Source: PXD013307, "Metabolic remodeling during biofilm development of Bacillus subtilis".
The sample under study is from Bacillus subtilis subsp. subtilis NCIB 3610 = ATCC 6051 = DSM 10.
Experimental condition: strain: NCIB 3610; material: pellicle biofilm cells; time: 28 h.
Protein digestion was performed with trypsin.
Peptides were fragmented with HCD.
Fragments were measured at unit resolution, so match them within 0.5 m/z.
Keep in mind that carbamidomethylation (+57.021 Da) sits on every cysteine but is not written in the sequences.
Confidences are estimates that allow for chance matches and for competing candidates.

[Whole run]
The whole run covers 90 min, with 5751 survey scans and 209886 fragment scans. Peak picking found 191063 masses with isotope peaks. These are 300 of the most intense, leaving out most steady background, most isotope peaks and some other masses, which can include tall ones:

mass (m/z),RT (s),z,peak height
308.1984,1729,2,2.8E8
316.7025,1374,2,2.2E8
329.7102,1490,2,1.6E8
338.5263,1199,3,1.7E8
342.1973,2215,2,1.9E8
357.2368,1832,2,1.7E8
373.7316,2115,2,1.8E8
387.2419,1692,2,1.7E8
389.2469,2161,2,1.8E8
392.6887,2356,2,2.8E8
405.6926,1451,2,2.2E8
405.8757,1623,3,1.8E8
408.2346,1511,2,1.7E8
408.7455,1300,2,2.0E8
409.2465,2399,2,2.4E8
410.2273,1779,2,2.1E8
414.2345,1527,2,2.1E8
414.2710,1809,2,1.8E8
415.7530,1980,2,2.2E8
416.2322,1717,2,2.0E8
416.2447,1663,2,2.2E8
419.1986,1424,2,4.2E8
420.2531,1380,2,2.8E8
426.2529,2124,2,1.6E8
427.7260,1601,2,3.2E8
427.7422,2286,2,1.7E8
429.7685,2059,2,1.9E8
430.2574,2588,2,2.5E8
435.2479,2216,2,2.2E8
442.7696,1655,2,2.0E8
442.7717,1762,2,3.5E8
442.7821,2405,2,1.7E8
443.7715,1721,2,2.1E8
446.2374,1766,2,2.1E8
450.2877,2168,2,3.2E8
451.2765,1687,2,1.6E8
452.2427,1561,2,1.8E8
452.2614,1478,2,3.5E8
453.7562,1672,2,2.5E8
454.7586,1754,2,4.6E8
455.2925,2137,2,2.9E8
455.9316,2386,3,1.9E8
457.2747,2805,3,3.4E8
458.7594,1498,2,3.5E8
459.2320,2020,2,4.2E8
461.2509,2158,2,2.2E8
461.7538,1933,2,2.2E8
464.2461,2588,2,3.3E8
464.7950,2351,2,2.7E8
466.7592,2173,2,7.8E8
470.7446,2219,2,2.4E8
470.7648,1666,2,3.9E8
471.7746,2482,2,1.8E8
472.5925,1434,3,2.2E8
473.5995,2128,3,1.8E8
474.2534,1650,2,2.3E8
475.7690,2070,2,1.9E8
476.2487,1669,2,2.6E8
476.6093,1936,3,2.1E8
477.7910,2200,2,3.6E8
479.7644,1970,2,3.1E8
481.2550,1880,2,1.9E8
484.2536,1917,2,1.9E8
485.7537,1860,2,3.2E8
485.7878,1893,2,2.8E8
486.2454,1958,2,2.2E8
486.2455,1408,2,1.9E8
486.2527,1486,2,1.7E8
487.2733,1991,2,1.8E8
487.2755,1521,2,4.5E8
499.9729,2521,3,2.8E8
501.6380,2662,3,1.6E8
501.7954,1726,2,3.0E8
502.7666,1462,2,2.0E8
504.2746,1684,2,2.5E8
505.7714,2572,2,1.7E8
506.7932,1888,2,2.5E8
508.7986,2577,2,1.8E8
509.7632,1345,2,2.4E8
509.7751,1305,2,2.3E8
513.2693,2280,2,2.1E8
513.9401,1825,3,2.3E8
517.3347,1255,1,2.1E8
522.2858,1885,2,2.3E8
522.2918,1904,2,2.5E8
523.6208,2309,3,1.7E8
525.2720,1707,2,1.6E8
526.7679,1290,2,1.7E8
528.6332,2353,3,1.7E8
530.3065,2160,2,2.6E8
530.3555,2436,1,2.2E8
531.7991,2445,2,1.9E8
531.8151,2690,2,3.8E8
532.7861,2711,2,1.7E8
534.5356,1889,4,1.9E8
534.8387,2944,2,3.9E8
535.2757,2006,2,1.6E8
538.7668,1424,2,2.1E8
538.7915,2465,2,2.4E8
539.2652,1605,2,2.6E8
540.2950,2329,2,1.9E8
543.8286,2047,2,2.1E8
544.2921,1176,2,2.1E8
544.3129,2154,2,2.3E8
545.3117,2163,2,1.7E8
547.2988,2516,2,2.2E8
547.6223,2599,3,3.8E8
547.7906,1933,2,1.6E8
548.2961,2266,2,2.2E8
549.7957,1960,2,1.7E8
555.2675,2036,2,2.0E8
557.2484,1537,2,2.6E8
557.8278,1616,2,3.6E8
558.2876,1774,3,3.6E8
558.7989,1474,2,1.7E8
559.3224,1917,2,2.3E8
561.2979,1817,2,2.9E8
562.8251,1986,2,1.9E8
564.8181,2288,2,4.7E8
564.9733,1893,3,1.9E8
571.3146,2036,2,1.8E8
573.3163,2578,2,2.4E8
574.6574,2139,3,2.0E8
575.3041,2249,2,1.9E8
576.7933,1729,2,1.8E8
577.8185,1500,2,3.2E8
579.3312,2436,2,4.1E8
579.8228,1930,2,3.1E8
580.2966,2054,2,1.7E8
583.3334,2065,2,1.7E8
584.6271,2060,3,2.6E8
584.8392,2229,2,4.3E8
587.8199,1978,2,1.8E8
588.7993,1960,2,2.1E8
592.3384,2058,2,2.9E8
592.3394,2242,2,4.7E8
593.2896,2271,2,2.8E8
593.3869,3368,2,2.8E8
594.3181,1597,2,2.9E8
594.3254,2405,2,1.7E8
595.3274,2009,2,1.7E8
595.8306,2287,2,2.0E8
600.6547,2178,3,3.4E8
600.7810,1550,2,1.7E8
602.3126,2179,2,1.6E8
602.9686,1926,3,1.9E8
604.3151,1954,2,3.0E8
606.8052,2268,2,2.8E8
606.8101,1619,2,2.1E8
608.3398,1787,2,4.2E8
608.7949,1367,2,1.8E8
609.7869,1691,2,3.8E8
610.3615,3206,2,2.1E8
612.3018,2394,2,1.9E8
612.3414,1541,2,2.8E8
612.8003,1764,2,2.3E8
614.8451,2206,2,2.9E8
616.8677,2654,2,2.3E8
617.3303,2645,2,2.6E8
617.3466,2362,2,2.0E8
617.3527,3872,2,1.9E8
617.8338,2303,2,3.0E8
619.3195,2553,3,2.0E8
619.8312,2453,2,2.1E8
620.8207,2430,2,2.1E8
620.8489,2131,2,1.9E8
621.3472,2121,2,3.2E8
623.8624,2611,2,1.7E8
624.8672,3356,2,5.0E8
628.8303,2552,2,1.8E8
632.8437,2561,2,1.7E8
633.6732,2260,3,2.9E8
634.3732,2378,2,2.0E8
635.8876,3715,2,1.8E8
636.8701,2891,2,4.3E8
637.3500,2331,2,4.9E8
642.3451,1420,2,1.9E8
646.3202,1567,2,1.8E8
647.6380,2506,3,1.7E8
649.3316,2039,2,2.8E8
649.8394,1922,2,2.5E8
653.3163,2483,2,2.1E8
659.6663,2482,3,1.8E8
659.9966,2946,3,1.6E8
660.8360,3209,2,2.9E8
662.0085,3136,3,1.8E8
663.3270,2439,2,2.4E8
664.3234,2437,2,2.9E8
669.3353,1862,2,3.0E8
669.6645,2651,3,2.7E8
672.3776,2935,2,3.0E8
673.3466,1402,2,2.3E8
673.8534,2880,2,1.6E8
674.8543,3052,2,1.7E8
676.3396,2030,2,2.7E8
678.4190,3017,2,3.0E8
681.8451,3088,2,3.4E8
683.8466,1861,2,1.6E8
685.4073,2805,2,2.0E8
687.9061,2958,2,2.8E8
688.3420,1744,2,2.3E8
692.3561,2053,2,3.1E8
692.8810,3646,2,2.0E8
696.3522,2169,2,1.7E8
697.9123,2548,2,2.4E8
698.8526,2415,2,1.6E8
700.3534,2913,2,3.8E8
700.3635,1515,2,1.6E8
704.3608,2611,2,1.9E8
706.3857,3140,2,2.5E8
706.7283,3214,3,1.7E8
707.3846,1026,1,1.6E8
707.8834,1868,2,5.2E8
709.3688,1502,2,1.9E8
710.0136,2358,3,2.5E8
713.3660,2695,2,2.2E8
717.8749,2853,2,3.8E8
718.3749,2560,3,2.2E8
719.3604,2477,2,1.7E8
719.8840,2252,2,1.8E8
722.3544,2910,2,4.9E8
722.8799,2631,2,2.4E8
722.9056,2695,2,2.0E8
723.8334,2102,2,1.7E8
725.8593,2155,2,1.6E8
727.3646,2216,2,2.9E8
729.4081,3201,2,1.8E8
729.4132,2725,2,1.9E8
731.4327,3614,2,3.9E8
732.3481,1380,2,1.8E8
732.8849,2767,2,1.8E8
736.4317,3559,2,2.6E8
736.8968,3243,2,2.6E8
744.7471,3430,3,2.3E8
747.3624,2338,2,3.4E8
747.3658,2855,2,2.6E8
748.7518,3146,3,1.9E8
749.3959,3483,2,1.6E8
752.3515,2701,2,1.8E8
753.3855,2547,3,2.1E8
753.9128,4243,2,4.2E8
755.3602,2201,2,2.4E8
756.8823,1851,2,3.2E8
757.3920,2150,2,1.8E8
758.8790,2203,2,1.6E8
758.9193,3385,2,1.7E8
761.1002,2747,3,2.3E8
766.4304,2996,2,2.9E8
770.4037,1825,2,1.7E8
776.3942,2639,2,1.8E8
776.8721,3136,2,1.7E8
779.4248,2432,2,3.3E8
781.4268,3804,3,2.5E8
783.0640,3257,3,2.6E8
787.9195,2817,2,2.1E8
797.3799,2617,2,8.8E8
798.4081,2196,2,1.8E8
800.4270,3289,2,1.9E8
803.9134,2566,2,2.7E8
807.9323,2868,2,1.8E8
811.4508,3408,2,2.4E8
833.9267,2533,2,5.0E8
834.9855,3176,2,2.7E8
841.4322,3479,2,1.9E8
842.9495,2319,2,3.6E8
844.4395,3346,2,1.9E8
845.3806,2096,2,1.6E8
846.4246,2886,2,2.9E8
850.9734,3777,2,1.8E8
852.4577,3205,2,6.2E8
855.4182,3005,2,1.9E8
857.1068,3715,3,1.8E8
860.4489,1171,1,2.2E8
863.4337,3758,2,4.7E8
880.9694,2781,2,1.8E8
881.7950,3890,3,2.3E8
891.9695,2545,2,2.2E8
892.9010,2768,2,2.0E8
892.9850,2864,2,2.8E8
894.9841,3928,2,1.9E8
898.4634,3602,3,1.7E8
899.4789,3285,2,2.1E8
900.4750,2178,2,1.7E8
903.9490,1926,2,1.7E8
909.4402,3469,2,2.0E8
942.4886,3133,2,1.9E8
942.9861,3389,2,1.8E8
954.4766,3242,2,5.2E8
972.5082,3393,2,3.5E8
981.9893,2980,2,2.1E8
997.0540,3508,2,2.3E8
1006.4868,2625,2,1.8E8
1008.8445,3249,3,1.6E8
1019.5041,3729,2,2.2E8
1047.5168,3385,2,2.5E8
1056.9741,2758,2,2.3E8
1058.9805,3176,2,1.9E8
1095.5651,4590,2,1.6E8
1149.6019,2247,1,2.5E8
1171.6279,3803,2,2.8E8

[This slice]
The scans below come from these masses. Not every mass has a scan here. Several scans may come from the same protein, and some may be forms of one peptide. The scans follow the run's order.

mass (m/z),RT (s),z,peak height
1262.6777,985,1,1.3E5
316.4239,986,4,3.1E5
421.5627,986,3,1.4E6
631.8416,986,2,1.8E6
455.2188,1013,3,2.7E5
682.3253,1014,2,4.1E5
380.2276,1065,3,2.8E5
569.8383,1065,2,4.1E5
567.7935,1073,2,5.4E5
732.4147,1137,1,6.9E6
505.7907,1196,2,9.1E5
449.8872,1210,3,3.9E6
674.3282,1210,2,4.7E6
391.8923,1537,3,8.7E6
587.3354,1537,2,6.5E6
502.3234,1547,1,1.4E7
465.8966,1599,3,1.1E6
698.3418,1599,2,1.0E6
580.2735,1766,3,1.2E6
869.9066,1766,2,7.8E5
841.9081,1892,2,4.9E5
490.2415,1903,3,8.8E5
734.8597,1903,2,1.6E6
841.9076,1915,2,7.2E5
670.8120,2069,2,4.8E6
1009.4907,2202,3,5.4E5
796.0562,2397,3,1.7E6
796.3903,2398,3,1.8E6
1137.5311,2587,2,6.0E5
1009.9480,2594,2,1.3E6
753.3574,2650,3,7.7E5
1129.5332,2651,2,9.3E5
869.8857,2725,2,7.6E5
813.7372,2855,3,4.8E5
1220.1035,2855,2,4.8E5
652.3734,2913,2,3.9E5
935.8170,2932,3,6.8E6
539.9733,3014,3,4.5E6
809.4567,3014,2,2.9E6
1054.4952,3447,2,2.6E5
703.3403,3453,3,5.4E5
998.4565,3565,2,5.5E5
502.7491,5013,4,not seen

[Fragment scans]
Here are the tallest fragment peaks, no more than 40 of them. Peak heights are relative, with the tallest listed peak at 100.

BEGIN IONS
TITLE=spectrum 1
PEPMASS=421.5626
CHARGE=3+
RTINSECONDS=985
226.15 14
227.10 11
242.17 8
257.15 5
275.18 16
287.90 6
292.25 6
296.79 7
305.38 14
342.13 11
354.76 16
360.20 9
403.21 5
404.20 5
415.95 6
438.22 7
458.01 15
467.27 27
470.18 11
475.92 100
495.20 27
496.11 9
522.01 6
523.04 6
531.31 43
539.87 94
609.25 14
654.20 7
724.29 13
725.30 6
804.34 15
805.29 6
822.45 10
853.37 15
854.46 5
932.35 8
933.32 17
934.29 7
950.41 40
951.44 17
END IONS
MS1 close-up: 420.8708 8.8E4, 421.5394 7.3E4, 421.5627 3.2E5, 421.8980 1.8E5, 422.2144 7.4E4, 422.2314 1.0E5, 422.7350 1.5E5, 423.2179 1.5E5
Top candidate: AIKPEDNGYKK
Conf.: 99%
Other candidates: none in contention
Protein: Phosphomethylpyrimidine synthase (thiC, P45740)
Explained peaks: 275.18 y2, 438.22 y3, 495.20 y4, 609.25 y5, 305.38 y5²⁺, 724.29 y6, 242.17 y6³⁺, 853.37 y7, 950.41 y8, 475.92 y8²⁺, 539.87 y9²⁺, 360.20 y9³⁺, 654.20 b6, 257.15 y2-H2O, 932.35 y8-H2O, 496.11 y4 isotope, 725.30 y6 isotope, 854.46 y7 isotope, 951.44 y8 isotope

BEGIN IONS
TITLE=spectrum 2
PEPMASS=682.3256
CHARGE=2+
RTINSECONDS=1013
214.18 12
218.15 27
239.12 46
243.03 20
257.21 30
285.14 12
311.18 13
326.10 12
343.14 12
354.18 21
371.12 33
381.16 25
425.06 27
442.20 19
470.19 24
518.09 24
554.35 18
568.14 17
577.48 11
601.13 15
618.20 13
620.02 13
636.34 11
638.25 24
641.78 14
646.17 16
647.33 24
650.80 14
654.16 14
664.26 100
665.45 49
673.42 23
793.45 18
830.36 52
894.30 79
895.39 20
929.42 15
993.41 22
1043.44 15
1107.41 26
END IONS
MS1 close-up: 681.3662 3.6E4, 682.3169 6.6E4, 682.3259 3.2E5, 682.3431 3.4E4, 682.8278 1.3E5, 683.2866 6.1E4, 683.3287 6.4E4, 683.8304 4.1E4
Top candidate: AGQNVTQM[Oxidation]HYAK
Conf.: 99%
Other candidates: none in contention
Protein: Phosphomethylpyrimidine synthase (thiC, P45740)
Explained peaks: 218.15 y2, 381.16 y3, 518.09 y4, 793.45 y6, 894.30 y7, 993.41 y8, 1107.41 y9, 618.20 y10²⁺, 257.21 b3, 371.12 b4, 470.19 b5, 239.12 b3-H2O, 354.18 b4-NH3, 343.14 a4, 442.20 a5, 554.35 y9²⁺ or b6-NH3, 673.42 precursor-H2O²⁺, 895.39 y7 isotope

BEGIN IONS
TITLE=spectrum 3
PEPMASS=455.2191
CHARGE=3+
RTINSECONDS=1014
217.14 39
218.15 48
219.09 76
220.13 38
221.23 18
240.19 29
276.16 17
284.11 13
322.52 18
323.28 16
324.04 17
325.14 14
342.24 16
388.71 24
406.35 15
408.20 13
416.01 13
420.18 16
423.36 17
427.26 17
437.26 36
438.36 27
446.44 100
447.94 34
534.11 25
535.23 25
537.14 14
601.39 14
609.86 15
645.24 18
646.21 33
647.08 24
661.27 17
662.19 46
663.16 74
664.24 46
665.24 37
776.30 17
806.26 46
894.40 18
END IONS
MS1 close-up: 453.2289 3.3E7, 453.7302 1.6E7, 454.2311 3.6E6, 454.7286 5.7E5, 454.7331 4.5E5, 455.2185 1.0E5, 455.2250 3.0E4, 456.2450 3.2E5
Top candidate: AGQNVTQM[Oxidation]HYAK
Conf.: 90%
Other candidates: none in contention
Protein: Phosphomethylpyrimidine synthase (thiC, P45740)
Explained peaks: 218.15 y2, 894.40 y7, 447.94 y7²⁺, 240.19 b3-NH3

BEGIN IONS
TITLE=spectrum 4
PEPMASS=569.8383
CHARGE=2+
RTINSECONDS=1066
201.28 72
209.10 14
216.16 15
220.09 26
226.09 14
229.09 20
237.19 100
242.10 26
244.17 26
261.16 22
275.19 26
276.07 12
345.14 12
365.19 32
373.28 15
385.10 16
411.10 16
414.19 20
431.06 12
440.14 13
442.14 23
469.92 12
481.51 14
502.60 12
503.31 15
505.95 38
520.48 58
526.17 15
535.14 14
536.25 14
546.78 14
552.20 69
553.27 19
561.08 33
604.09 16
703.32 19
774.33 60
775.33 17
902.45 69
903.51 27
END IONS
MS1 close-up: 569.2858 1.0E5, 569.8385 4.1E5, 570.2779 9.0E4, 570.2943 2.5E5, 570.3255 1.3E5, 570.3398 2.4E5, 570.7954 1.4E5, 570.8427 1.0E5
Top candidate: VHQAVTSLRK
Conf.: 99%
Other candidates: none in contention
Protein: Uncharacterized EAL-domain containing protein YkuI (ykuI, O35014)
Explained peaks: 503.31 y4, 604.09 y5, 703.32 y6, 774.33 y7, 902.45 y8, 520.48 y9²⁺, 237.19 b2, 365.19 b3, 535.14 b5, 209.10 a2, 561.08 precursor-H2O²⁺, 775.33 y7 isotope, 903.51 y8 isotope

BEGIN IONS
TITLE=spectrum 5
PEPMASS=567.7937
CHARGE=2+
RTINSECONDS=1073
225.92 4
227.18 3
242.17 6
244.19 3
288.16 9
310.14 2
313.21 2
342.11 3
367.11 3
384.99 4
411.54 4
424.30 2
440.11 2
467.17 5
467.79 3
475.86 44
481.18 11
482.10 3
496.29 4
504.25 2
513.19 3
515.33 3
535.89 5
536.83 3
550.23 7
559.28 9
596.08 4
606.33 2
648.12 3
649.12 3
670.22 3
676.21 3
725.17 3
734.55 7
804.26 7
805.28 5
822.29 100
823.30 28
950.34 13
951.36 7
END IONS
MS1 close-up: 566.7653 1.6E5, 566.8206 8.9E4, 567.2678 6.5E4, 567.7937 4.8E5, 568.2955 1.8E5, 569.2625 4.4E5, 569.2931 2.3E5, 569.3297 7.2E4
Relative to scan 1, this peptide measures about 128.09 Da lighter. Shifted by that mass: that scan's y3 to 310.14 (y2 here), y4 to 367.11 (y3 here), y5 to 481.18 (y4 here), y7 to 725.17 (y6 here), y8 to 822.29 (y7 here).
Top candidate: AIKPEDNGYK
Conf.: 99%
Other candidates: none in contention
Protein: Phosphomethylpyrimidine synthase (thiC, P45740)
Explained peaks: 310.14 y2, 367.11 y3, 481.18 y4, 725.17 y6, 822.29 y7, 950.34 y8, 475.86 y8²⁺, 313.21 b3, 804.26 y7-H2O, 482.10 y4 isotope, 823.30 y7 isotope, 951.36 y8 isotope

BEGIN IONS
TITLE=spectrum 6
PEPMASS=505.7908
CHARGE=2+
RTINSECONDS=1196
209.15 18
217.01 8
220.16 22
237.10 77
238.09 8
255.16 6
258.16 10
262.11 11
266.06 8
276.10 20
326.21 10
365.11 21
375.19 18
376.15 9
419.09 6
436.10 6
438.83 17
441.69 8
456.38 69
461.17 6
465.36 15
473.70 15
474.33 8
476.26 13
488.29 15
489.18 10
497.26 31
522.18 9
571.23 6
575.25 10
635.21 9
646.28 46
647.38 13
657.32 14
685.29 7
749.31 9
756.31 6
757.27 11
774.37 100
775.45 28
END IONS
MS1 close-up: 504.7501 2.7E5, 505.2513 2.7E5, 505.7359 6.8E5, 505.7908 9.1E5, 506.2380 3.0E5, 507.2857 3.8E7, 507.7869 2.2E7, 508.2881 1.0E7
Relative to scan 4, this peptide measures about 128.10 Da lighter. Recurring here: that scan's b2 and b3. Shifted by that mass: scan 4's y4 to 375.19 (y3 here), y5 to 476.26 (y4 here), y6 to 575.25 (y5 here), y7 to 646.28 (y6 here), y8 to 774.37 (y7 here).
Top candidate: VHQAVTSLR
Conf.: 99%
Other candidates: none in contention
Protein: Uncharacterized EAL-domain containing protein YkuI (ykuI, O35014)
Explained peaks: 375.19 y3, 476.26 y4, 575.25 y5, 646.28 y6, 774.37 y7, 456.38 y8²⁺, 237.10 b2, 365.11 b3, 436.10 b4, 756.31 y7-H2O, 419.09 b4-NH3, 209.15 a2, 497.26 precursor-H2O²⁺, 647.38 y6 isotope, 775.45 y7 isotope

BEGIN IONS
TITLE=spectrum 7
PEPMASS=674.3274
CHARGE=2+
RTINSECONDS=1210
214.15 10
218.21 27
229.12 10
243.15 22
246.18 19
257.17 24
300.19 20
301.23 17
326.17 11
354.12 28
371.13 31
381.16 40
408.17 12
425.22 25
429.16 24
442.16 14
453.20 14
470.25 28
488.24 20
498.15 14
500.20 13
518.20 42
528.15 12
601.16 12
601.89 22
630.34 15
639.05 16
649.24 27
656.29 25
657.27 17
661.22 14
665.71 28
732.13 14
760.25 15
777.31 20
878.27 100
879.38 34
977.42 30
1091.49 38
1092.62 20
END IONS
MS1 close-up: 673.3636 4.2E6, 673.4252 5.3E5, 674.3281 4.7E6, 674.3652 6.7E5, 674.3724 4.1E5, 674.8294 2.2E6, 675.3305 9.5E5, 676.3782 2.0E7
Compared with scan 2, the neutral mass is about 16.00 Da lighter. Recurring here: that scan's b3, b4, b5, y2, y3 and y4. Shifted by that mass: that scan's y6 to 777.31, y7 to 878.27, y8 to 977.42, y9 to 1091.49.
Top candidate: AGQNVTQMHYAK
Conf.: 99%
Other candidates: none in contention
Protein: Phosphomethylpyrimidine synthase (thiC, P45740)
Explained peaks: 218.21 y2, 381.16 y3, 518.20 y4, 649.24 y5, 777.31 y6, 878.27 y7, 977.42 y8, 1091.49 y9, 639.05 y11²⁺, 257.17 b3, 371.13 b4, 470.25 b5, 500.20 y4-H2O, 760.25 y6-NH3, 354.12 b4-NH3, 453.20 b5-NH3, 229.12 a3, 442.16 a5, 879.38 y7 isotope, 1092.62 y9 isotope

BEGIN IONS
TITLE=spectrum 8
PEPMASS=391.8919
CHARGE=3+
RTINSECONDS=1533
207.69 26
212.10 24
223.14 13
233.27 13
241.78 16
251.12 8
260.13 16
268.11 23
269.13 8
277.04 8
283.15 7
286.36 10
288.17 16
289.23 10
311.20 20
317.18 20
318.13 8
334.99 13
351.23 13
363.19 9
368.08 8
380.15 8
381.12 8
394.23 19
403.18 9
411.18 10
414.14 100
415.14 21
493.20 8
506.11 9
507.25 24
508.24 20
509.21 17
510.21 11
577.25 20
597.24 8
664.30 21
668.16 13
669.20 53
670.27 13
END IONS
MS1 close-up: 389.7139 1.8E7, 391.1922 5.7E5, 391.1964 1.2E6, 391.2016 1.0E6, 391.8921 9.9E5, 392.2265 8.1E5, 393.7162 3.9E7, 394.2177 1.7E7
Top candidate: AKPNVSYPGLK
Conf.: 99%
Other candidates: none in contention
Protein: Phosphomethylpyrimidine synthase (thiC, P45740)
Explained peaks: 260.13 y2, 317.18 y3, 414.14 y4, 207.69 y4²⁺, 577.25 y5, 664.30 y6, 411.18 b4, 597.24 b6, 493.20 b5-NH3, 415.14 y4 isotope

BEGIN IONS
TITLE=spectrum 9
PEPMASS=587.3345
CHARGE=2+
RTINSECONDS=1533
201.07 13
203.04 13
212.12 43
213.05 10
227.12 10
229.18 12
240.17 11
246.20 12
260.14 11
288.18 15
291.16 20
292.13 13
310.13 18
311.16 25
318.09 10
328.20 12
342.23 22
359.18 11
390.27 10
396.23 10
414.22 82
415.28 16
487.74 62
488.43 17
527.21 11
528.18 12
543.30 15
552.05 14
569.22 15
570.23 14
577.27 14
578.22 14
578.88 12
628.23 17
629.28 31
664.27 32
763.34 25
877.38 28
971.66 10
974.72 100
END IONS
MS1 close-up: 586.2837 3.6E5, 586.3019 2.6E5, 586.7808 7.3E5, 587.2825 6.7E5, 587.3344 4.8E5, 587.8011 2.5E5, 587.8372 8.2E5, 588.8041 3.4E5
Same neutral mass as scan 8, at another charge and at about the same time. The peaks in common include that scan's y2, y4, y5 and y6.
Top candidate: AKPNVSYPGLK
Conf.: 99%
Other candidates: none in contention
Protein: Phosphomethylpyrimidine synthase (thiC, P45740)
Explained peaks: 260.14 y2, 414.22 y4, 577.27 y5, 664.27 y6, 763.34 y7, 877.38 y8, 487.74 y9²⁺, 396.23 y4-H2O, 569.22 a6, 578.22 precursor-H2O²⁺, 415.28 y4 isotope

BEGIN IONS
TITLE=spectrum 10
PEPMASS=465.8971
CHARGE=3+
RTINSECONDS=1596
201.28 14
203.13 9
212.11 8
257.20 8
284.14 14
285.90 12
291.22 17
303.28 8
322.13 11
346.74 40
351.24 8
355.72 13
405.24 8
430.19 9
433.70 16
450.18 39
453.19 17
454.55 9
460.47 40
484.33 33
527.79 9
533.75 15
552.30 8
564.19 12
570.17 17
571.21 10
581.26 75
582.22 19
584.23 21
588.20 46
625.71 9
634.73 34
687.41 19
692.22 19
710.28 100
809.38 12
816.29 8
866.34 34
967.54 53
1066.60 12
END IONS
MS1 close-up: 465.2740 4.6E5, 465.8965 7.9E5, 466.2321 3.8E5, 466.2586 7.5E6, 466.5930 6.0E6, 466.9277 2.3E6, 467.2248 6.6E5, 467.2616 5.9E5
Top candidate: NNLSSDDDFIKK
Conf.: 90%
Other candidates: none in contention
Protein: Uncharacterized EAL-domain containing protein YkuI (ykuI, O35014)
Explained peaks: 967.54 y8, 484.33 y8²⁺, 527.79 y9²⁺, 584.23 y10²⁺, 625.71 b11²⁺, 257.20 y2-H2O, 212.11 b2-NH3, 552.30 b10-H2O²⁺

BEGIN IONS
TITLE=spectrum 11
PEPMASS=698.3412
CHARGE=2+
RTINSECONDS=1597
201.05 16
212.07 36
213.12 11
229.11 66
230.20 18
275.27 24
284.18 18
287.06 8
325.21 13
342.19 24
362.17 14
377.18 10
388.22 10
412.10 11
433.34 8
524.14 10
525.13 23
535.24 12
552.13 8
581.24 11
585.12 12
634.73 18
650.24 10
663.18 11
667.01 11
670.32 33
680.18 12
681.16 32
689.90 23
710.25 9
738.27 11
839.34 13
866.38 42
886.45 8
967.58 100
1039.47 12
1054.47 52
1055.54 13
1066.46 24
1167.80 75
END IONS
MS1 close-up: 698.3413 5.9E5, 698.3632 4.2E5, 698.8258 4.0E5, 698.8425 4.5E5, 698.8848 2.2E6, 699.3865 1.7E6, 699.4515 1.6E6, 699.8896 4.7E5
Top candidate: NNLSSDDDFIKK
Conf.: 99%
Other candidates: none in contention
Protein: Uncharacterized EAL-domain containing protein YkuI (ykuI, O35014)
Explained peaks: 275.27 y2, 388.22 y3, 535.24 y4, 650.24 y5, 967.58 y8, 1054.47 y9, 1167.80 y10, 229.11 b2, 342.19 b3, 212.07 b2-NH3, 325.21 b3-NH3, 412.10 b4-NH3, 201.05 a2, 1055.54 y9 isotope

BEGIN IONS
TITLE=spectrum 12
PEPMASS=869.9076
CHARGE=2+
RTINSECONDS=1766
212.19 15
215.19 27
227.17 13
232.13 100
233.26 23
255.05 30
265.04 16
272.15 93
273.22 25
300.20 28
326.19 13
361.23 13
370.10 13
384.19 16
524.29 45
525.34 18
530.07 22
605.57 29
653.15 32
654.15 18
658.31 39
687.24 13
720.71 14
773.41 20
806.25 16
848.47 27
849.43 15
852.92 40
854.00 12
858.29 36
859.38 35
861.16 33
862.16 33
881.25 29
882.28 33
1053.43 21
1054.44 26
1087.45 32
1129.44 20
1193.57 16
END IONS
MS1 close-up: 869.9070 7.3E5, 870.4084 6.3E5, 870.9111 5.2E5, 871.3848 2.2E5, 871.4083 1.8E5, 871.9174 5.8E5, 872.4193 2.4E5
Top candidate: WITERGDVEEYEGR
Conf.: 99%
Other candidates: none in contention
Protein: Phosphomethylpyrimidine synthase (thiC, P45740)
Explained peaks: 232.13 y2, 361.23 y3, 524.29 y4, 653.15 y5, 881.25 y7, 1053.43 y9, 605.57 y10²⁺, 300.20 b2, 530.07 b4, 858.29 b7, 215.19 y2-NH3, 272.15 a2, 658.31 a5, 861.16 precursor-H2O²⁺, 525.34 y4 isotope, 654.15 y5 isotope

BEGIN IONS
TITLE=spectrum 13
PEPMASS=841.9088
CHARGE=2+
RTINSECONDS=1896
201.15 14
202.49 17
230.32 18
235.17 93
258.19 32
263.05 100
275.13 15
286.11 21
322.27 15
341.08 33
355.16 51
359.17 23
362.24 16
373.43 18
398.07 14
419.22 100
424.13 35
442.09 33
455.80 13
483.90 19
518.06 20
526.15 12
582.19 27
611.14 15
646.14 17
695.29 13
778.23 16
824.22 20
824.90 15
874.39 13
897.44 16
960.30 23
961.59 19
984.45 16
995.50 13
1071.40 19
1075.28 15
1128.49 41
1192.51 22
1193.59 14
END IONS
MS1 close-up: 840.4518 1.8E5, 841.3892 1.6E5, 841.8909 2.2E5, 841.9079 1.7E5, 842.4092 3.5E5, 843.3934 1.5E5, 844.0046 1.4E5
Top candidate: VYVEGSSSDIQVPM[Oxidation]R
Conf.: 99%
Other candidates: none in contention
Protein: Phosphomethylpyrimidine synthase (thiC, P45740)
Explained peaks: 322.27 y2, 419.22 y3, 518.06 y4, 646.14 y5, 874.39 y7, 961.59 y8, 1192.51 y11, 263.05 b2, 362.24 b3, 235.17 a2, 1193.59 y11 isotope

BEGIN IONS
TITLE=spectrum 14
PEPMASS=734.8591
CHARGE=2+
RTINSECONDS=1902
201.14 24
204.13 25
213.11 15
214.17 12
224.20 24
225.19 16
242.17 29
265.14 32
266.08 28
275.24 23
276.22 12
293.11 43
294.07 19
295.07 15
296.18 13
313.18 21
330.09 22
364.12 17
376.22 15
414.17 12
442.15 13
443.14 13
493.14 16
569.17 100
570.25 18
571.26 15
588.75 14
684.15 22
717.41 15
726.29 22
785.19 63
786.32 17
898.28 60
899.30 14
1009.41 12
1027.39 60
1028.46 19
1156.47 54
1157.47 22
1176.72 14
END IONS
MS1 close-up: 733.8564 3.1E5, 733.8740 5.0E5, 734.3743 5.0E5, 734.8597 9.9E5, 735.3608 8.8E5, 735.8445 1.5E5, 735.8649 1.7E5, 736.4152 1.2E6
Top candidate: KLAEELTDCSFR
Conf.: 99%
Other candidates: none in contention
Protein: Uncharacterized EAL-domain containing protein YkuI (ykuI, O35014)
Explained peaks: 569.17 y4, 684.15 y5, 785.19 y6, 898.28 y7, 1027.39 y8, 1156.47 y9, 242.17 b2, 313.18 b3, 442.15 b4, 571.26 b5, 1009.41 y8-H2O, 224.20 b2-H2O, 414.17 a4, 570.25 y4 isotope, 786.32 y6 isotope, 899.30 y7 isotope, 1028.46 y8 isotope, 1157.47 y9 isotope

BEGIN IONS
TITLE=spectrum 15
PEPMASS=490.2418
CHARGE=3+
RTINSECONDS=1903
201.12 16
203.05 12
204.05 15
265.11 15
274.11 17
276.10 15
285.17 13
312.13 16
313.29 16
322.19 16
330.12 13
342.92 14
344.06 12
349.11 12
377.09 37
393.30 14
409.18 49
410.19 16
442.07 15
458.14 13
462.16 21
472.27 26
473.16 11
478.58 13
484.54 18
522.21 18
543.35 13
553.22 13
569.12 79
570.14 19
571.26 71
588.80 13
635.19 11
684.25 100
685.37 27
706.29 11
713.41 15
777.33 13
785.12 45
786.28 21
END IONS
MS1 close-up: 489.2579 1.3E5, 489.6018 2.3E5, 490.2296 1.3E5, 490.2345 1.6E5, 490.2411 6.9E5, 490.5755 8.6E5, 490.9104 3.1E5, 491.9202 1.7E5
Same neutral mass as scan 14, in a different charge state and at about the same time. Shared peaks include scan 14's b3, b5, y4 and y6.
Top candidate: KLAEELTDCSFR
Conf.: 99%
Other candidates: none in contention
Protein: Uncharacterized EAL-domain containing protein YkuI (ykuI, O35014)
Explained peaks: 322.19 y2, 409.18 y3, 569.12 y4, 785.12 y6, 313.29 b3, 571.26 b5, 553.22 b5-H2O, 285.17 a3 or y4²⁺, 393.30 y6²⁺ or b7²⁺, 684.25 y5 or b6, 410.19 y3 isotope, 570.14 y4 isotope, 786.28 y6 isotope

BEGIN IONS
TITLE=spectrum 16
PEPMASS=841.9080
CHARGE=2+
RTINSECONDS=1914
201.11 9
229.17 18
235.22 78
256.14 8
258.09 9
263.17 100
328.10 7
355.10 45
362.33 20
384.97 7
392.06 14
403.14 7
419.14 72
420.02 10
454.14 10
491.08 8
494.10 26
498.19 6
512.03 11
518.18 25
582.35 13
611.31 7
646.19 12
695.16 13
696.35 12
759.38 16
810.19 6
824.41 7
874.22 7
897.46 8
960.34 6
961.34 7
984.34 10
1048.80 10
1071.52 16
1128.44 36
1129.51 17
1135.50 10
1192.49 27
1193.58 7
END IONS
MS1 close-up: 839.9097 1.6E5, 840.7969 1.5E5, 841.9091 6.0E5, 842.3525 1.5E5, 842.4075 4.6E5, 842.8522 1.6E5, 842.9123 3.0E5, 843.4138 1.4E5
Same precursor as scan 13 and at about the same time. Recurring here: scan 13's b2, b3, y3, y4, y5, y7, y8 and y11.
Top candidate: VYVEGSSSDIQVPM[Oxidation]R
Conf.: 99%
Other candidates: none in contention
Protein: Phosphomethylpyrimidine synthase (thiC, P45740)
Explained peaks: 419.14 y3, 518.18 y4, 646.19 y5, 759.38 y6, 874.22 y7, 961.34 y8, 1135.50 y10, 1192.49 y11, 263.17 b2, 362.33 b3, 491.08 b4, 235.22 a2, 420.02 y3 isotope, 1193.58 y11 isotope

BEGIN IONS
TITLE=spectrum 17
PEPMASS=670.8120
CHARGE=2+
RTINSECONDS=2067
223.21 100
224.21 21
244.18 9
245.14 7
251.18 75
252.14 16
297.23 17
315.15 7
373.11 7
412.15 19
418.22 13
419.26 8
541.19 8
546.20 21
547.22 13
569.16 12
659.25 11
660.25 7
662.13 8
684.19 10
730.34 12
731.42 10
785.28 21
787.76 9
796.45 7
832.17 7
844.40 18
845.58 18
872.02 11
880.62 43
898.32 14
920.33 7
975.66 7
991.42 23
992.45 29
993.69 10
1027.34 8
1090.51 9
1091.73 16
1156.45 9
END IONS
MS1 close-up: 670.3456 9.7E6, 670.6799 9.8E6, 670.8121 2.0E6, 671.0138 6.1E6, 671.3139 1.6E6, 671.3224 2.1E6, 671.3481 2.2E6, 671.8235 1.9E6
Relative to scan 14, the neutral mass is about 128.09 Da lighter. The peaks in common include that scan's y4, y5, y6, y7, y8 and y9.
Top candidate: LAEELTDCSFR
Conf.: 90%
Other candidates: none in contention
Protein: Uncharacterized EAL-domain containing protein YkuI (ykuI, O35014)
Explained peaks: 569.16 y4, 684.19 y5, 785.28 y6, 898.32 y7, 1027.34 y8, 1156.45 y9

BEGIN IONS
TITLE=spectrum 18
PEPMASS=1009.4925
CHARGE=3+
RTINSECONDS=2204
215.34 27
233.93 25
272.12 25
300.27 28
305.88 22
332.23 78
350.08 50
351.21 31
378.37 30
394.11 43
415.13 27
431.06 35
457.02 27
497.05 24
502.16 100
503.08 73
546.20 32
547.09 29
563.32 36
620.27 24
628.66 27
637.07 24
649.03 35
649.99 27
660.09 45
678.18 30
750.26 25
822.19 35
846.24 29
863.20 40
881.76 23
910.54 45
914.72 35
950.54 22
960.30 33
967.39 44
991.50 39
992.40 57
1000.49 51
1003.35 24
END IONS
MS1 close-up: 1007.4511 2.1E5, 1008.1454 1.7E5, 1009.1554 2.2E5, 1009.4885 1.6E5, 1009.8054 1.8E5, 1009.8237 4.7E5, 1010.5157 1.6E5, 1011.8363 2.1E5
Top candidate: LHLEKEIETYCLLIGGDDGACKSGGYK
Conf.: 40%
Other candidates: none in contention
Explained peaks: 967.39 y18²⁺, 750.26 b6, 992.40 b8, 497.05 b8²⁺, 822.19 b13²⁺

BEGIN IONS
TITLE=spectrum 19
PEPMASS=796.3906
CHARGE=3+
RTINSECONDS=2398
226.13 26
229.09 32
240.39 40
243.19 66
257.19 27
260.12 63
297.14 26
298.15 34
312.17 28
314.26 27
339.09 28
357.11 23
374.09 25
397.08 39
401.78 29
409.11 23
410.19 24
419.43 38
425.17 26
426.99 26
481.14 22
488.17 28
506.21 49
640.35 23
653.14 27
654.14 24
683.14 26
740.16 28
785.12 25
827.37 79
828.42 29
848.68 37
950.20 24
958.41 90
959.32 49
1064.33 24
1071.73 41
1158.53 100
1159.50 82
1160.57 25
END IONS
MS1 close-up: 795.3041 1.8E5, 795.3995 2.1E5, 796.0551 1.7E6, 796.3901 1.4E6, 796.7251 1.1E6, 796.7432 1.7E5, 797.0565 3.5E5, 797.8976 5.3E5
Top candidate: MQNNSVQQANISIMSSFSGSKK as its M+1 isotope
Conf.: 98%
Other candidates: none in contention
Protein: Phosphomethylpyrimidine synthase (thiC, P45740)
Explained peaks: 506.21 y5, 827.37 y8, 958.41 y9, 1158.53 y11, 950.20 y18²⁺, 1064.33 y20²⁺, 260.12 b2, 374.09 b3, 488.17 b4, 401.78 b7²⁺, 257.19 y2-H2O, 357.11 b3-NH3, 828.42 y8 isotope, 959.32 y9 isotope, 1159.50 y11 isotope

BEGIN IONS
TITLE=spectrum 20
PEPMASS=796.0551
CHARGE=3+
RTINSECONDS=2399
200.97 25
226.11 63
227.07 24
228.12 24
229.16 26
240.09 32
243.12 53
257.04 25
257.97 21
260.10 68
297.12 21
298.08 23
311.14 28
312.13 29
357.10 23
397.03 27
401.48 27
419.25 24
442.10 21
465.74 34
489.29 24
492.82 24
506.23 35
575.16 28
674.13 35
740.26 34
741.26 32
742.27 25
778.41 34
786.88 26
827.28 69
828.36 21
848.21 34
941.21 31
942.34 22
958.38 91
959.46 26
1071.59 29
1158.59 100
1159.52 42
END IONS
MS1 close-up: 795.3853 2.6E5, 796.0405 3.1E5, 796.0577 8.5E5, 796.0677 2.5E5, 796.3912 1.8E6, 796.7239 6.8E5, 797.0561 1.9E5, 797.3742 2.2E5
Top candidate: MQNNSVQQANISIMSSFSGSKK
Conf.: 90%
Other candidates: none in contention
Protein: Phosphomethylpyrimidine synthase (thiC, P45740)
Explained peaks: 419.25 y4, 506.23 y5, 740.26 y7, 827.28 y8, 958.38 y9, 1071.59 y10, 1158.59 y11, 260.10 b2, 575.16 b5, 674.13 b6, 941.21 b17²⁺, 257.04 y2-H2O, 489.29 y5-NH3, 357.10 b3-NH3, 828.36 y8 isotope, 959.46 y9 isotope, 1159.52 y11 isotope

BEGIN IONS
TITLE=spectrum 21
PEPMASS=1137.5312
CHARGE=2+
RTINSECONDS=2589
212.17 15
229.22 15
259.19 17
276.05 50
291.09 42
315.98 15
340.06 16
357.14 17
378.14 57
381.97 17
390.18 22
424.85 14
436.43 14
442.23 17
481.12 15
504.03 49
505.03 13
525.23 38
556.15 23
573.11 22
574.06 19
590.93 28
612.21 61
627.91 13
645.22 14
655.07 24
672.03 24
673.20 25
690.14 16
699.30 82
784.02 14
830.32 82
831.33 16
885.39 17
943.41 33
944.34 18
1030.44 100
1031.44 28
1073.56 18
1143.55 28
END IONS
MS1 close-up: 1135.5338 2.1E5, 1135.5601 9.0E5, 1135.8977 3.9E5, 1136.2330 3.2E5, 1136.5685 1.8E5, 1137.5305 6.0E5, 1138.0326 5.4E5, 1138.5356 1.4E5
Top candidate: M[Oxidation]QNNSVQQANISIMSSFSGSK
Conf.: 99%
Other candidates: none in contention
Protein: Phosphomethylpyrimidine synthase (thiC, P45740)
Explained peaks: 291.09 y3, 378.14 y4, 525.23 y5, 612.21 y6, 699.30 y7, 830.32 y8, 943.41 y9, 1030.44 y10, 1143.55 y11, 276.05 b2, 390.18 b3, 504.03 b4, 690.14 b6, 784.02 y15-H2O²⁺, 573.11 b5-H2O, 673.20 b6-NH3, 505.03 b4 isotope, 831.33 y8 isotope, 944.34 y9 isotope, 1031.44 y10 isotope

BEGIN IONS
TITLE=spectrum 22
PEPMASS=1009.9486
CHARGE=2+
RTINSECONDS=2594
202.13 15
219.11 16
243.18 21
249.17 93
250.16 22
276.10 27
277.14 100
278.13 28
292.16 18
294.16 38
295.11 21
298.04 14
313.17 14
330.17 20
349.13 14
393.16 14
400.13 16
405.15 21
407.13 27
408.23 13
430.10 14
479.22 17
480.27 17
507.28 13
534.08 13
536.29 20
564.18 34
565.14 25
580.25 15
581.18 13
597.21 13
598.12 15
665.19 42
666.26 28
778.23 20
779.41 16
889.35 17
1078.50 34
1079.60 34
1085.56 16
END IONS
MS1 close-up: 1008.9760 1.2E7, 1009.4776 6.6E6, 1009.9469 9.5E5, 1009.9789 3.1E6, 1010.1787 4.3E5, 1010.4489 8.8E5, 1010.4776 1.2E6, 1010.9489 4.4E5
Top candidate: IYMCDEEGDQLTGNVFK
Conf.: 99%
Other candidates: none in contention
Protein: Uncharacterized EAL-domain containing protein YkuI (ykuI, O35014)
Explained peaks: 294.16 y2, 393.16 y3, 507.28 y4, 564.18 y5, 665.19 y6, 778.23 y7, 1078.50 y10, 277.14 b2, 276.10 y2-H2O, 889.35 y8-NH3, 249.17 a2

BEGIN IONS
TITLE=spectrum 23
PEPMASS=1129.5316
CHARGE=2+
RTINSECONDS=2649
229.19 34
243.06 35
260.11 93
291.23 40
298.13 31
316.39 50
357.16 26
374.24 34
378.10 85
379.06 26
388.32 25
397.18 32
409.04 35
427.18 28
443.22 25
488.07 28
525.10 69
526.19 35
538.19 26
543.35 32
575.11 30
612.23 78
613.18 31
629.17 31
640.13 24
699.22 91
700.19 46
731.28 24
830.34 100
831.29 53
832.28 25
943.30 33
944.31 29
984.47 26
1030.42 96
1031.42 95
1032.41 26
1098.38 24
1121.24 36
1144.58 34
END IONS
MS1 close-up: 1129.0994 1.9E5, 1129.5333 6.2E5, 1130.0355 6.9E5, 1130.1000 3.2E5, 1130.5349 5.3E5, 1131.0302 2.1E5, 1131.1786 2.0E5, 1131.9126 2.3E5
Against scan 21, this peptide measures about 16.00 Da lighter. Shared peaks include scan 21's y3, y4, y5, y6, y7, y8, y9 and y10. Moved by the same mass: scan 21's b2 to 260.11, b3 to 374.24, b4 to 488.07.
Top candidate: MQNNSVQQANISIMSSFSGSK
Conf.: 99%
Other candidates: none in contention
Protein: Phosphomethylpyrimidine synthase (thiC, P45740)
Explained peaks: 291.23 y3, 378.10 y4, 525.10 y5, 612.23 y6, 699.22 y7, 830.34 y8, 943.30 y9, 1030.42 y10, 629.17 y12²⁺, 260.11 b2, 374.24 b3, 488.07 b4, 575.11 b5, 243.06 b2-NH3, 357.16 b3-NH3, 984.47 b9-NH3, 1098.38 b10-NH3, 379.06 y4 isotope, 613.18 y6 isotope, 700.19 y7 isotope, 831.29 y8 isotope

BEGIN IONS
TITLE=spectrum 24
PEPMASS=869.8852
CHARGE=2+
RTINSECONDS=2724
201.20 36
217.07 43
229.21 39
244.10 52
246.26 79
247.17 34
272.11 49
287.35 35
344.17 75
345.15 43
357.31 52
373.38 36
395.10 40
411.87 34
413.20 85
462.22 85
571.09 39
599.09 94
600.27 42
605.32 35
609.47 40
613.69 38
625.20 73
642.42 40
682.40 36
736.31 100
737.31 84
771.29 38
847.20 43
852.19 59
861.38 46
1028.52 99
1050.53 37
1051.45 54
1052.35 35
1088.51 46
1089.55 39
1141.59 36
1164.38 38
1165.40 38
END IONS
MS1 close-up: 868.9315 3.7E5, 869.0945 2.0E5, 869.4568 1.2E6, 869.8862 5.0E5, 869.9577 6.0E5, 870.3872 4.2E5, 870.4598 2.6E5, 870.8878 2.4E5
Top candidate: [Gln->pyro-Glu]-QDGEWIYQPEYAEK
Conf.: 60%
Other candidates: none in contention
Protein: Uncharacterized EAL-domain containing protein YkuI (ykuI, O35014), if the peptide is right
Explained peaks: 736.31 y6, 413.20 b4, 599.09 b5, 395.10 b4-H2O, 571.09 y9²⁺ or a5, 600.27 b5 isotope

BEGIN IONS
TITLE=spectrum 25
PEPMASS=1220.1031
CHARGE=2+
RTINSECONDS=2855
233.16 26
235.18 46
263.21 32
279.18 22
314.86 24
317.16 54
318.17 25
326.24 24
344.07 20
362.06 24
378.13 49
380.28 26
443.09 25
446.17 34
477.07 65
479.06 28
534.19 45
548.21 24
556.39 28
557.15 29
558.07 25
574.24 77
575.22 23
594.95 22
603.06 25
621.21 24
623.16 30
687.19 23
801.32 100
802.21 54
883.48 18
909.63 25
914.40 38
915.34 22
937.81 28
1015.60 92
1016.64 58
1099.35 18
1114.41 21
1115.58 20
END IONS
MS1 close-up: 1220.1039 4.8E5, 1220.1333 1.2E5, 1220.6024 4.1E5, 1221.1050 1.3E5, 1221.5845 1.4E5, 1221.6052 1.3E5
Top candidate: VYDTSGPYTDPEVTINIQEGLK
Conf.: 99%
Other candidates: none in contention
Protein: Phosphomethylpyrimidine synthase (thiC, P45740)
Explained peaks: 317.16 y3, 446.17 y4, 574.24 y5, 687.19 y6, 801.32 y7, 914.40 y8, 1015.60 y9, 263.21 b2, 378.13 b3, 479.06 b4, 623.16 b6, 1099.35 b10, 557.15 y5-NH3, 548.21 b5-H2O, 235.18 a2, 575.22 y5 isotope, 802.21 y7 isotope, 915.34 y8 isotope, 1016.64 y9 isotope

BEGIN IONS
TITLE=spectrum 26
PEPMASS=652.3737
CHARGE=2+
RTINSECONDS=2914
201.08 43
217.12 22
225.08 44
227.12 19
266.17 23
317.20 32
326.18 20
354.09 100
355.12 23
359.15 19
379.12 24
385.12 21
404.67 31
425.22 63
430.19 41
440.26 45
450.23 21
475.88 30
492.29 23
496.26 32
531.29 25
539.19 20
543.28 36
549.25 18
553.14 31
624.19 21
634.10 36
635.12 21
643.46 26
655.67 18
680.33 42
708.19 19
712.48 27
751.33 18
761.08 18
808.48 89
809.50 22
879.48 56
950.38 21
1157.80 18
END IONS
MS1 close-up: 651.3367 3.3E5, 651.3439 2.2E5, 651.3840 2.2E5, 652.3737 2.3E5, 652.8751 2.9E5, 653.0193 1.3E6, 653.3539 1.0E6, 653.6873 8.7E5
Top candidate: KANPNVSYLGLK
Conf.: 98%
Other candidates: none in contention
Protein: a variant or close relative of Phosphomethylpyrimidine synthase (thiC, P45740)
Explained peaks: 317.20 y3, 430.19 y4, 680.33 y6, 496.26 y9²⁺, 553.14 y10²⁺, 624.19 b6, 643.46 precursor-H2O²⁺

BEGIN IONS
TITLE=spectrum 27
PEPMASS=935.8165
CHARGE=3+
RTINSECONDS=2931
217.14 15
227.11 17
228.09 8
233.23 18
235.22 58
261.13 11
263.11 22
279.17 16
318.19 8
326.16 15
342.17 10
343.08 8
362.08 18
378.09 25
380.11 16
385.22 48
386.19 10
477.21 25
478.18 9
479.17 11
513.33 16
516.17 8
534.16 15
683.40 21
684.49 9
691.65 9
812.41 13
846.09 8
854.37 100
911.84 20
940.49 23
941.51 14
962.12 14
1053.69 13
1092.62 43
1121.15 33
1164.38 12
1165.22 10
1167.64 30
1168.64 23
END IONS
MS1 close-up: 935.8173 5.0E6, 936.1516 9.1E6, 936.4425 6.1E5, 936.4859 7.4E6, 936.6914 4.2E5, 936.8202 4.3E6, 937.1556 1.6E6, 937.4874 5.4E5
Relative to scan 25, this peptide measures about 366.24 Da heavier. Shared peaks include that scan's b2, b3 and b4. Moved by the same mass: that scan's y3 to 683.40 (y6 here), y4 to 812.41 (y7 here), y5 to 940.49 (y8 here), y6 to 1053.69 (y9 here), y7 to 1167.64 (y10 here).
Top candidate: VYDTSGPYTDPEVTINIQEGLKPLR
Conf.: 99%
Other candidates: none in contention
Protein: Phosphomethylpyrimidine synthase (thiC, P45740)
Explained peaks: 385.22 y3, 513.33 y4, 683.40 y6, 342.17 y6²⁺, 812.41 y7, 940.49 y8, 1053.69 y9, 1167.64 y10, 691.65 y12²⁺, 854.37 y15²⁺, 911.84 y16²⁺, 962.12 y17²⁺, 1164.38 y21²⁺, 263.11 b2, 378.09 b3, 479.17 b4, 235.22 a2, 386.19 y3 isotope, 684.49 y6 isotope, 941.51 y8 isotope, 1168.64 y10 isotope

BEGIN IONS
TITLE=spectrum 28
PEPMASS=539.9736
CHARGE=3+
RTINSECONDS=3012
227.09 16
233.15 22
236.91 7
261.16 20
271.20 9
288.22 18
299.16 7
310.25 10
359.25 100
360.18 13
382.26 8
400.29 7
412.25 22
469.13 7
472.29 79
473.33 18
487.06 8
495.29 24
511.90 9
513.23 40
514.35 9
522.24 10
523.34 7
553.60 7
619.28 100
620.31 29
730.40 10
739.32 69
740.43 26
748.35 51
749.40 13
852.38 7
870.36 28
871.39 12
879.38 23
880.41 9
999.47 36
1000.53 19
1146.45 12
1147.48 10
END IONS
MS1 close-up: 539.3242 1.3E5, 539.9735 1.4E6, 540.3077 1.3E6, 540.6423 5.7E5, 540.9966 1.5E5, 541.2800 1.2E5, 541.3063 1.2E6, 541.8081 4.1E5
Top candidate: KGIITPEMEFIAIR
Conf.: 99%
Other candidates: none in contention
Protein: Phosphomethylpyrimidine synthase (thiC, P45740)
Explained peaks: 288.22 y2, 359.25 y3, 472.29 y4, 236.91 y4²⁺, 619.28 y5, 310.25 y5²⁺, 748.35 y6, 879.38 y7, 553.60 y9²⁺, 299.16 b3, 412.25 b4, 513.23 b5, 739.32 b7, 870.36 b8, 999.47 b9, 1146.45 b10, 730.40 y6-H2O, 495.29 b5-H2O, 852.38 b8-H2O, 360.18 y3 isotope, 473.33 y4 isotope, 514.35 b5 isotope, 620.31 y5 isotope, 740.43 b7 isotope, 749.40 y6 isotope, 871.39 b8 isotope, 880.41 y7 isotope, 1000.53 b9 isotope, 1147.48 b10 isotope

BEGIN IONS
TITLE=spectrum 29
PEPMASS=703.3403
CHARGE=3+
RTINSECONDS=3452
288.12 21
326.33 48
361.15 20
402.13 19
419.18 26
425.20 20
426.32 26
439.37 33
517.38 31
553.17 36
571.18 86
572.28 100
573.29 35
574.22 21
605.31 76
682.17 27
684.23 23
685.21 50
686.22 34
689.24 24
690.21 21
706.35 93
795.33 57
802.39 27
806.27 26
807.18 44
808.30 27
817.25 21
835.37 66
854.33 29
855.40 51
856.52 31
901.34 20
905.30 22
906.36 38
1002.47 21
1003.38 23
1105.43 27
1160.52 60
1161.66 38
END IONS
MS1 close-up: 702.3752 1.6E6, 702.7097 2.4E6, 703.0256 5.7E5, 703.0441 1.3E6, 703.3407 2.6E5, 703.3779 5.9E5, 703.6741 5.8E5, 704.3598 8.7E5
Top candidate: KGFFSDLYSDLETGEMIR
Conf.: 90%
Other candidates: none in contention
Protein: Uncharacterized EAL-domain containing protein YkuI (ykuI, O35014)
Explained peaks: 288.12 y2, 419.18 y3, 605.31 y5, 706.35 y6, 835.37 y7, 682.17 b6, 795.33 b7, 1160.52 b10, 402.13 y3-NH3, 689.24 y6-NH3, 1161.66 b10 isotope

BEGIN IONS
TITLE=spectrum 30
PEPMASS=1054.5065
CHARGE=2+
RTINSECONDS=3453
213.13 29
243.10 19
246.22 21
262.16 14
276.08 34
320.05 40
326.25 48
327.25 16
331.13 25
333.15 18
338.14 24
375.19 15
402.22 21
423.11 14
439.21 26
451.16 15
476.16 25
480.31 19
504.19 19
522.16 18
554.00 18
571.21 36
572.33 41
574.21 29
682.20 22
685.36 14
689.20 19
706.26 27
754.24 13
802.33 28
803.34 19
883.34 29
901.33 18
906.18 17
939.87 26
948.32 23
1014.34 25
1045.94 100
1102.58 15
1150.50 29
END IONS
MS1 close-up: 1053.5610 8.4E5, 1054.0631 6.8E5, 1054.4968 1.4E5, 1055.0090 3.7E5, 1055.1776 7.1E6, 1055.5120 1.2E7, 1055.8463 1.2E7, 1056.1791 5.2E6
Top candidate: KGFFSDLYSDLETGEMIR
Conf.: 90%
Other candidates: none in contention
Protein: Uncharacterized EAL-domain containing protein YkuI (ykuI, O35014)
Explained peaks: 706.26 y6, 948.32 y8, 1150.50 y10, 333.15 b3, 480.31 b4, 682.20 b6, 402.22 y3-NH3, 689.20 y6-NH3

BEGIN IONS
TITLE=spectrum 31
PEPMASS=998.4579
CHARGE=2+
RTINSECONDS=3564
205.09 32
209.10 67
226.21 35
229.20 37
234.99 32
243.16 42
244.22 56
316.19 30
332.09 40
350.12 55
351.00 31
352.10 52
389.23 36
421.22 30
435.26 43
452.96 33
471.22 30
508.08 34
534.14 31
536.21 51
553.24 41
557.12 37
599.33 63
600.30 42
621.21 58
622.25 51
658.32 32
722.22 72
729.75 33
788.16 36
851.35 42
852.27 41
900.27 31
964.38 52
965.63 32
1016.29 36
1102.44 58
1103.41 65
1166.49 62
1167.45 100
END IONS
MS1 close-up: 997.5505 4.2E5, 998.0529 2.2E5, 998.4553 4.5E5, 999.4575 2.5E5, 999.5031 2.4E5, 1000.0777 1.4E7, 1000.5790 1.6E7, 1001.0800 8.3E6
Top candidate: GFFSDLYSDLETGEM[Oxidation]IR
Conf.: 99%
Other candidates: none in contention
Protein: Uncharacterized EAL-domain containing protein YkuI (ykuI, O35014)
Explained peaks: 435.26 y3, 621.21 y5, 722.22 y6, 851.35 y7, 964.38 y8, 1166.49 y10, 205.09 b2, 352.10 b3

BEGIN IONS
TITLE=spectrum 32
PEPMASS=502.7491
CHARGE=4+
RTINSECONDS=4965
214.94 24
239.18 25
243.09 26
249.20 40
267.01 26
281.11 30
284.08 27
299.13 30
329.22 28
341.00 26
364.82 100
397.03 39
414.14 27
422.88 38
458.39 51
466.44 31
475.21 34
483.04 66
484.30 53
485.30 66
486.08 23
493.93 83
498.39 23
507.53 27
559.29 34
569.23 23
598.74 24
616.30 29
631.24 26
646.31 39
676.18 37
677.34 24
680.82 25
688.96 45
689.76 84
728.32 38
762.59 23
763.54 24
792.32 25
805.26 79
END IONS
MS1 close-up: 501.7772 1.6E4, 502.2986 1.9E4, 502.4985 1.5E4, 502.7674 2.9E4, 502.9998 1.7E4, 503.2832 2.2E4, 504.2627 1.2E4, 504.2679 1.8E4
Top candidate: no confident match

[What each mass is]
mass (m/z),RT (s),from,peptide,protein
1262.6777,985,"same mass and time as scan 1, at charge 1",AIKPEDNGYKK,thiC
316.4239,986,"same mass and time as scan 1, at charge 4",AIKPEDNGYKK,thiC
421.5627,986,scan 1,AIKPEDNGYKK,thiC
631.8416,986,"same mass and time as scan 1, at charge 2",AIKPEDNGYKK,thiC
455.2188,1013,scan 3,AGQNVTQM[Oxidation]HYAK,thiC
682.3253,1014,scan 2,AGQNVTQM[Oxidation]HYAK,thiC
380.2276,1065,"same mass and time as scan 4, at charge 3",VHQAVTSLRK,ykuI
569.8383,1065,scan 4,VHQAVTSLRK,ykuI
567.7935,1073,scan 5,AIKPEDNGYK,thiC
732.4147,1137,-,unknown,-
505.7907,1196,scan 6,VHQAVTSLR,ykuI
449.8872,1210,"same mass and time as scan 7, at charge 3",AGQNVTQMHYAK,thiC
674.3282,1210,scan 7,AGQNVTQMHYAK,thiC
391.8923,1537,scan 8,AKPNVSYPGLK,thiC
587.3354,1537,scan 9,AKPNVSYPGLK,thiC
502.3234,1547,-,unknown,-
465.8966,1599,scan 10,NNLSSDDDFIKK,ykuI
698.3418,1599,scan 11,NNLSSDDDFIKK,ykuI
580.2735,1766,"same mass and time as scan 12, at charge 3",WITERGDVEEYEGR,thiC
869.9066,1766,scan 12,WITERGDVEEYEGR,thiC
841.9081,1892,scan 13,VYVEGSSSDIQVPM[Oxidation]R,thiC
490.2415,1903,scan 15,KLAEELTDCSFR,ykuI
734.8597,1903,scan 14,KLAEELTDCSFR,ykuI
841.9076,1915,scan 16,VYVEGSSSDIQVPM[Oxidation]R,thiC
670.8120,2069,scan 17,LAEELTDCSFR,ykuI
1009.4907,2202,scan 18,LHLEKEIETYCLLIGGDDGACKSGGYK (only a guess),-
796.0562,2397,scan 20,MQNNSVQQANISIMSSFSGSKK,thiC
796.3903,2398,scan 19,MQNNSVQQANISIMSSFSGSKK as its M+1 isotope,thiC
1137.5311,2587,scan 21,M[Oxidation]QNNSVQQANISIMSSFSGSK,thiC
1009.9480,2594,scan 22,IYMCDEEGDQLTGNVFK,ykuI
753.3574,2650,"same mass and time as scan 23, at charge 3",MQNNSVQQANISIMSSFSGSK,thiC
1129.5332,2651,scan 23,MQNNSVQQANISIMSSFSGSK,thiC
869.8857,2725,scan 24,[Gln->pyro-Glu]-QDGEWIYQPEYAEK (uncertain),"ykuI, if the peptide is right"
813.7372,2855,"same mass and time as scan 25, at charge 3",VYDTSGPYTDPEVTINIQEGLK,thiC
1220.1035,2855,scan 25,VYDTSGPYTDPEVTINIQEGLK,thiC
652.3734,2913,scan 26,KANPNVSYLGLK,a variant or close relative of thiC
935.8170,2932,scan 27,VYDTSGPYTDPEVTINIQEGLKPLR,thiC
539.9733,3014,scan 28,KGIITPEMEFIAIR,thiC
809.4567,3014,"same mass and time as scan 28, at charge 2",KGIITPEMEFIAIR,thiC
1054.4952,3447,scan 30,KGFFSDLYSDLETGEMIR,ykuI
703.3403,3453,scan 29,KGFFSDLYSDLETGEMIR,ykuI
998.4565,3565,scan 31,GFFSDLYSDLETGEM[Oxidation]IR,ykuI
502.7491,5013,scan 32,unknown,-

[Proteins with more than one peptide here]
- Scans 1, 2, 3, 5, 7, 8, 9, 12, 13, 16, 19, 20, 21, 23, 25, 26, 27 and 28: 12 peptides of Phosphomethylpyrimidine synthase (thiC, P45740) or of its close relatives.
- Scans 4, 6, 10, 11, 14, 15, 17, 22, 29, 30 and 31: 8 peptides of Uncharacterized EAL-domain containing protein YkuI (ykuI, O35014). These scans cover residues 279-328 and 362-379 of its 407 residues. Scan 24 may belong here too.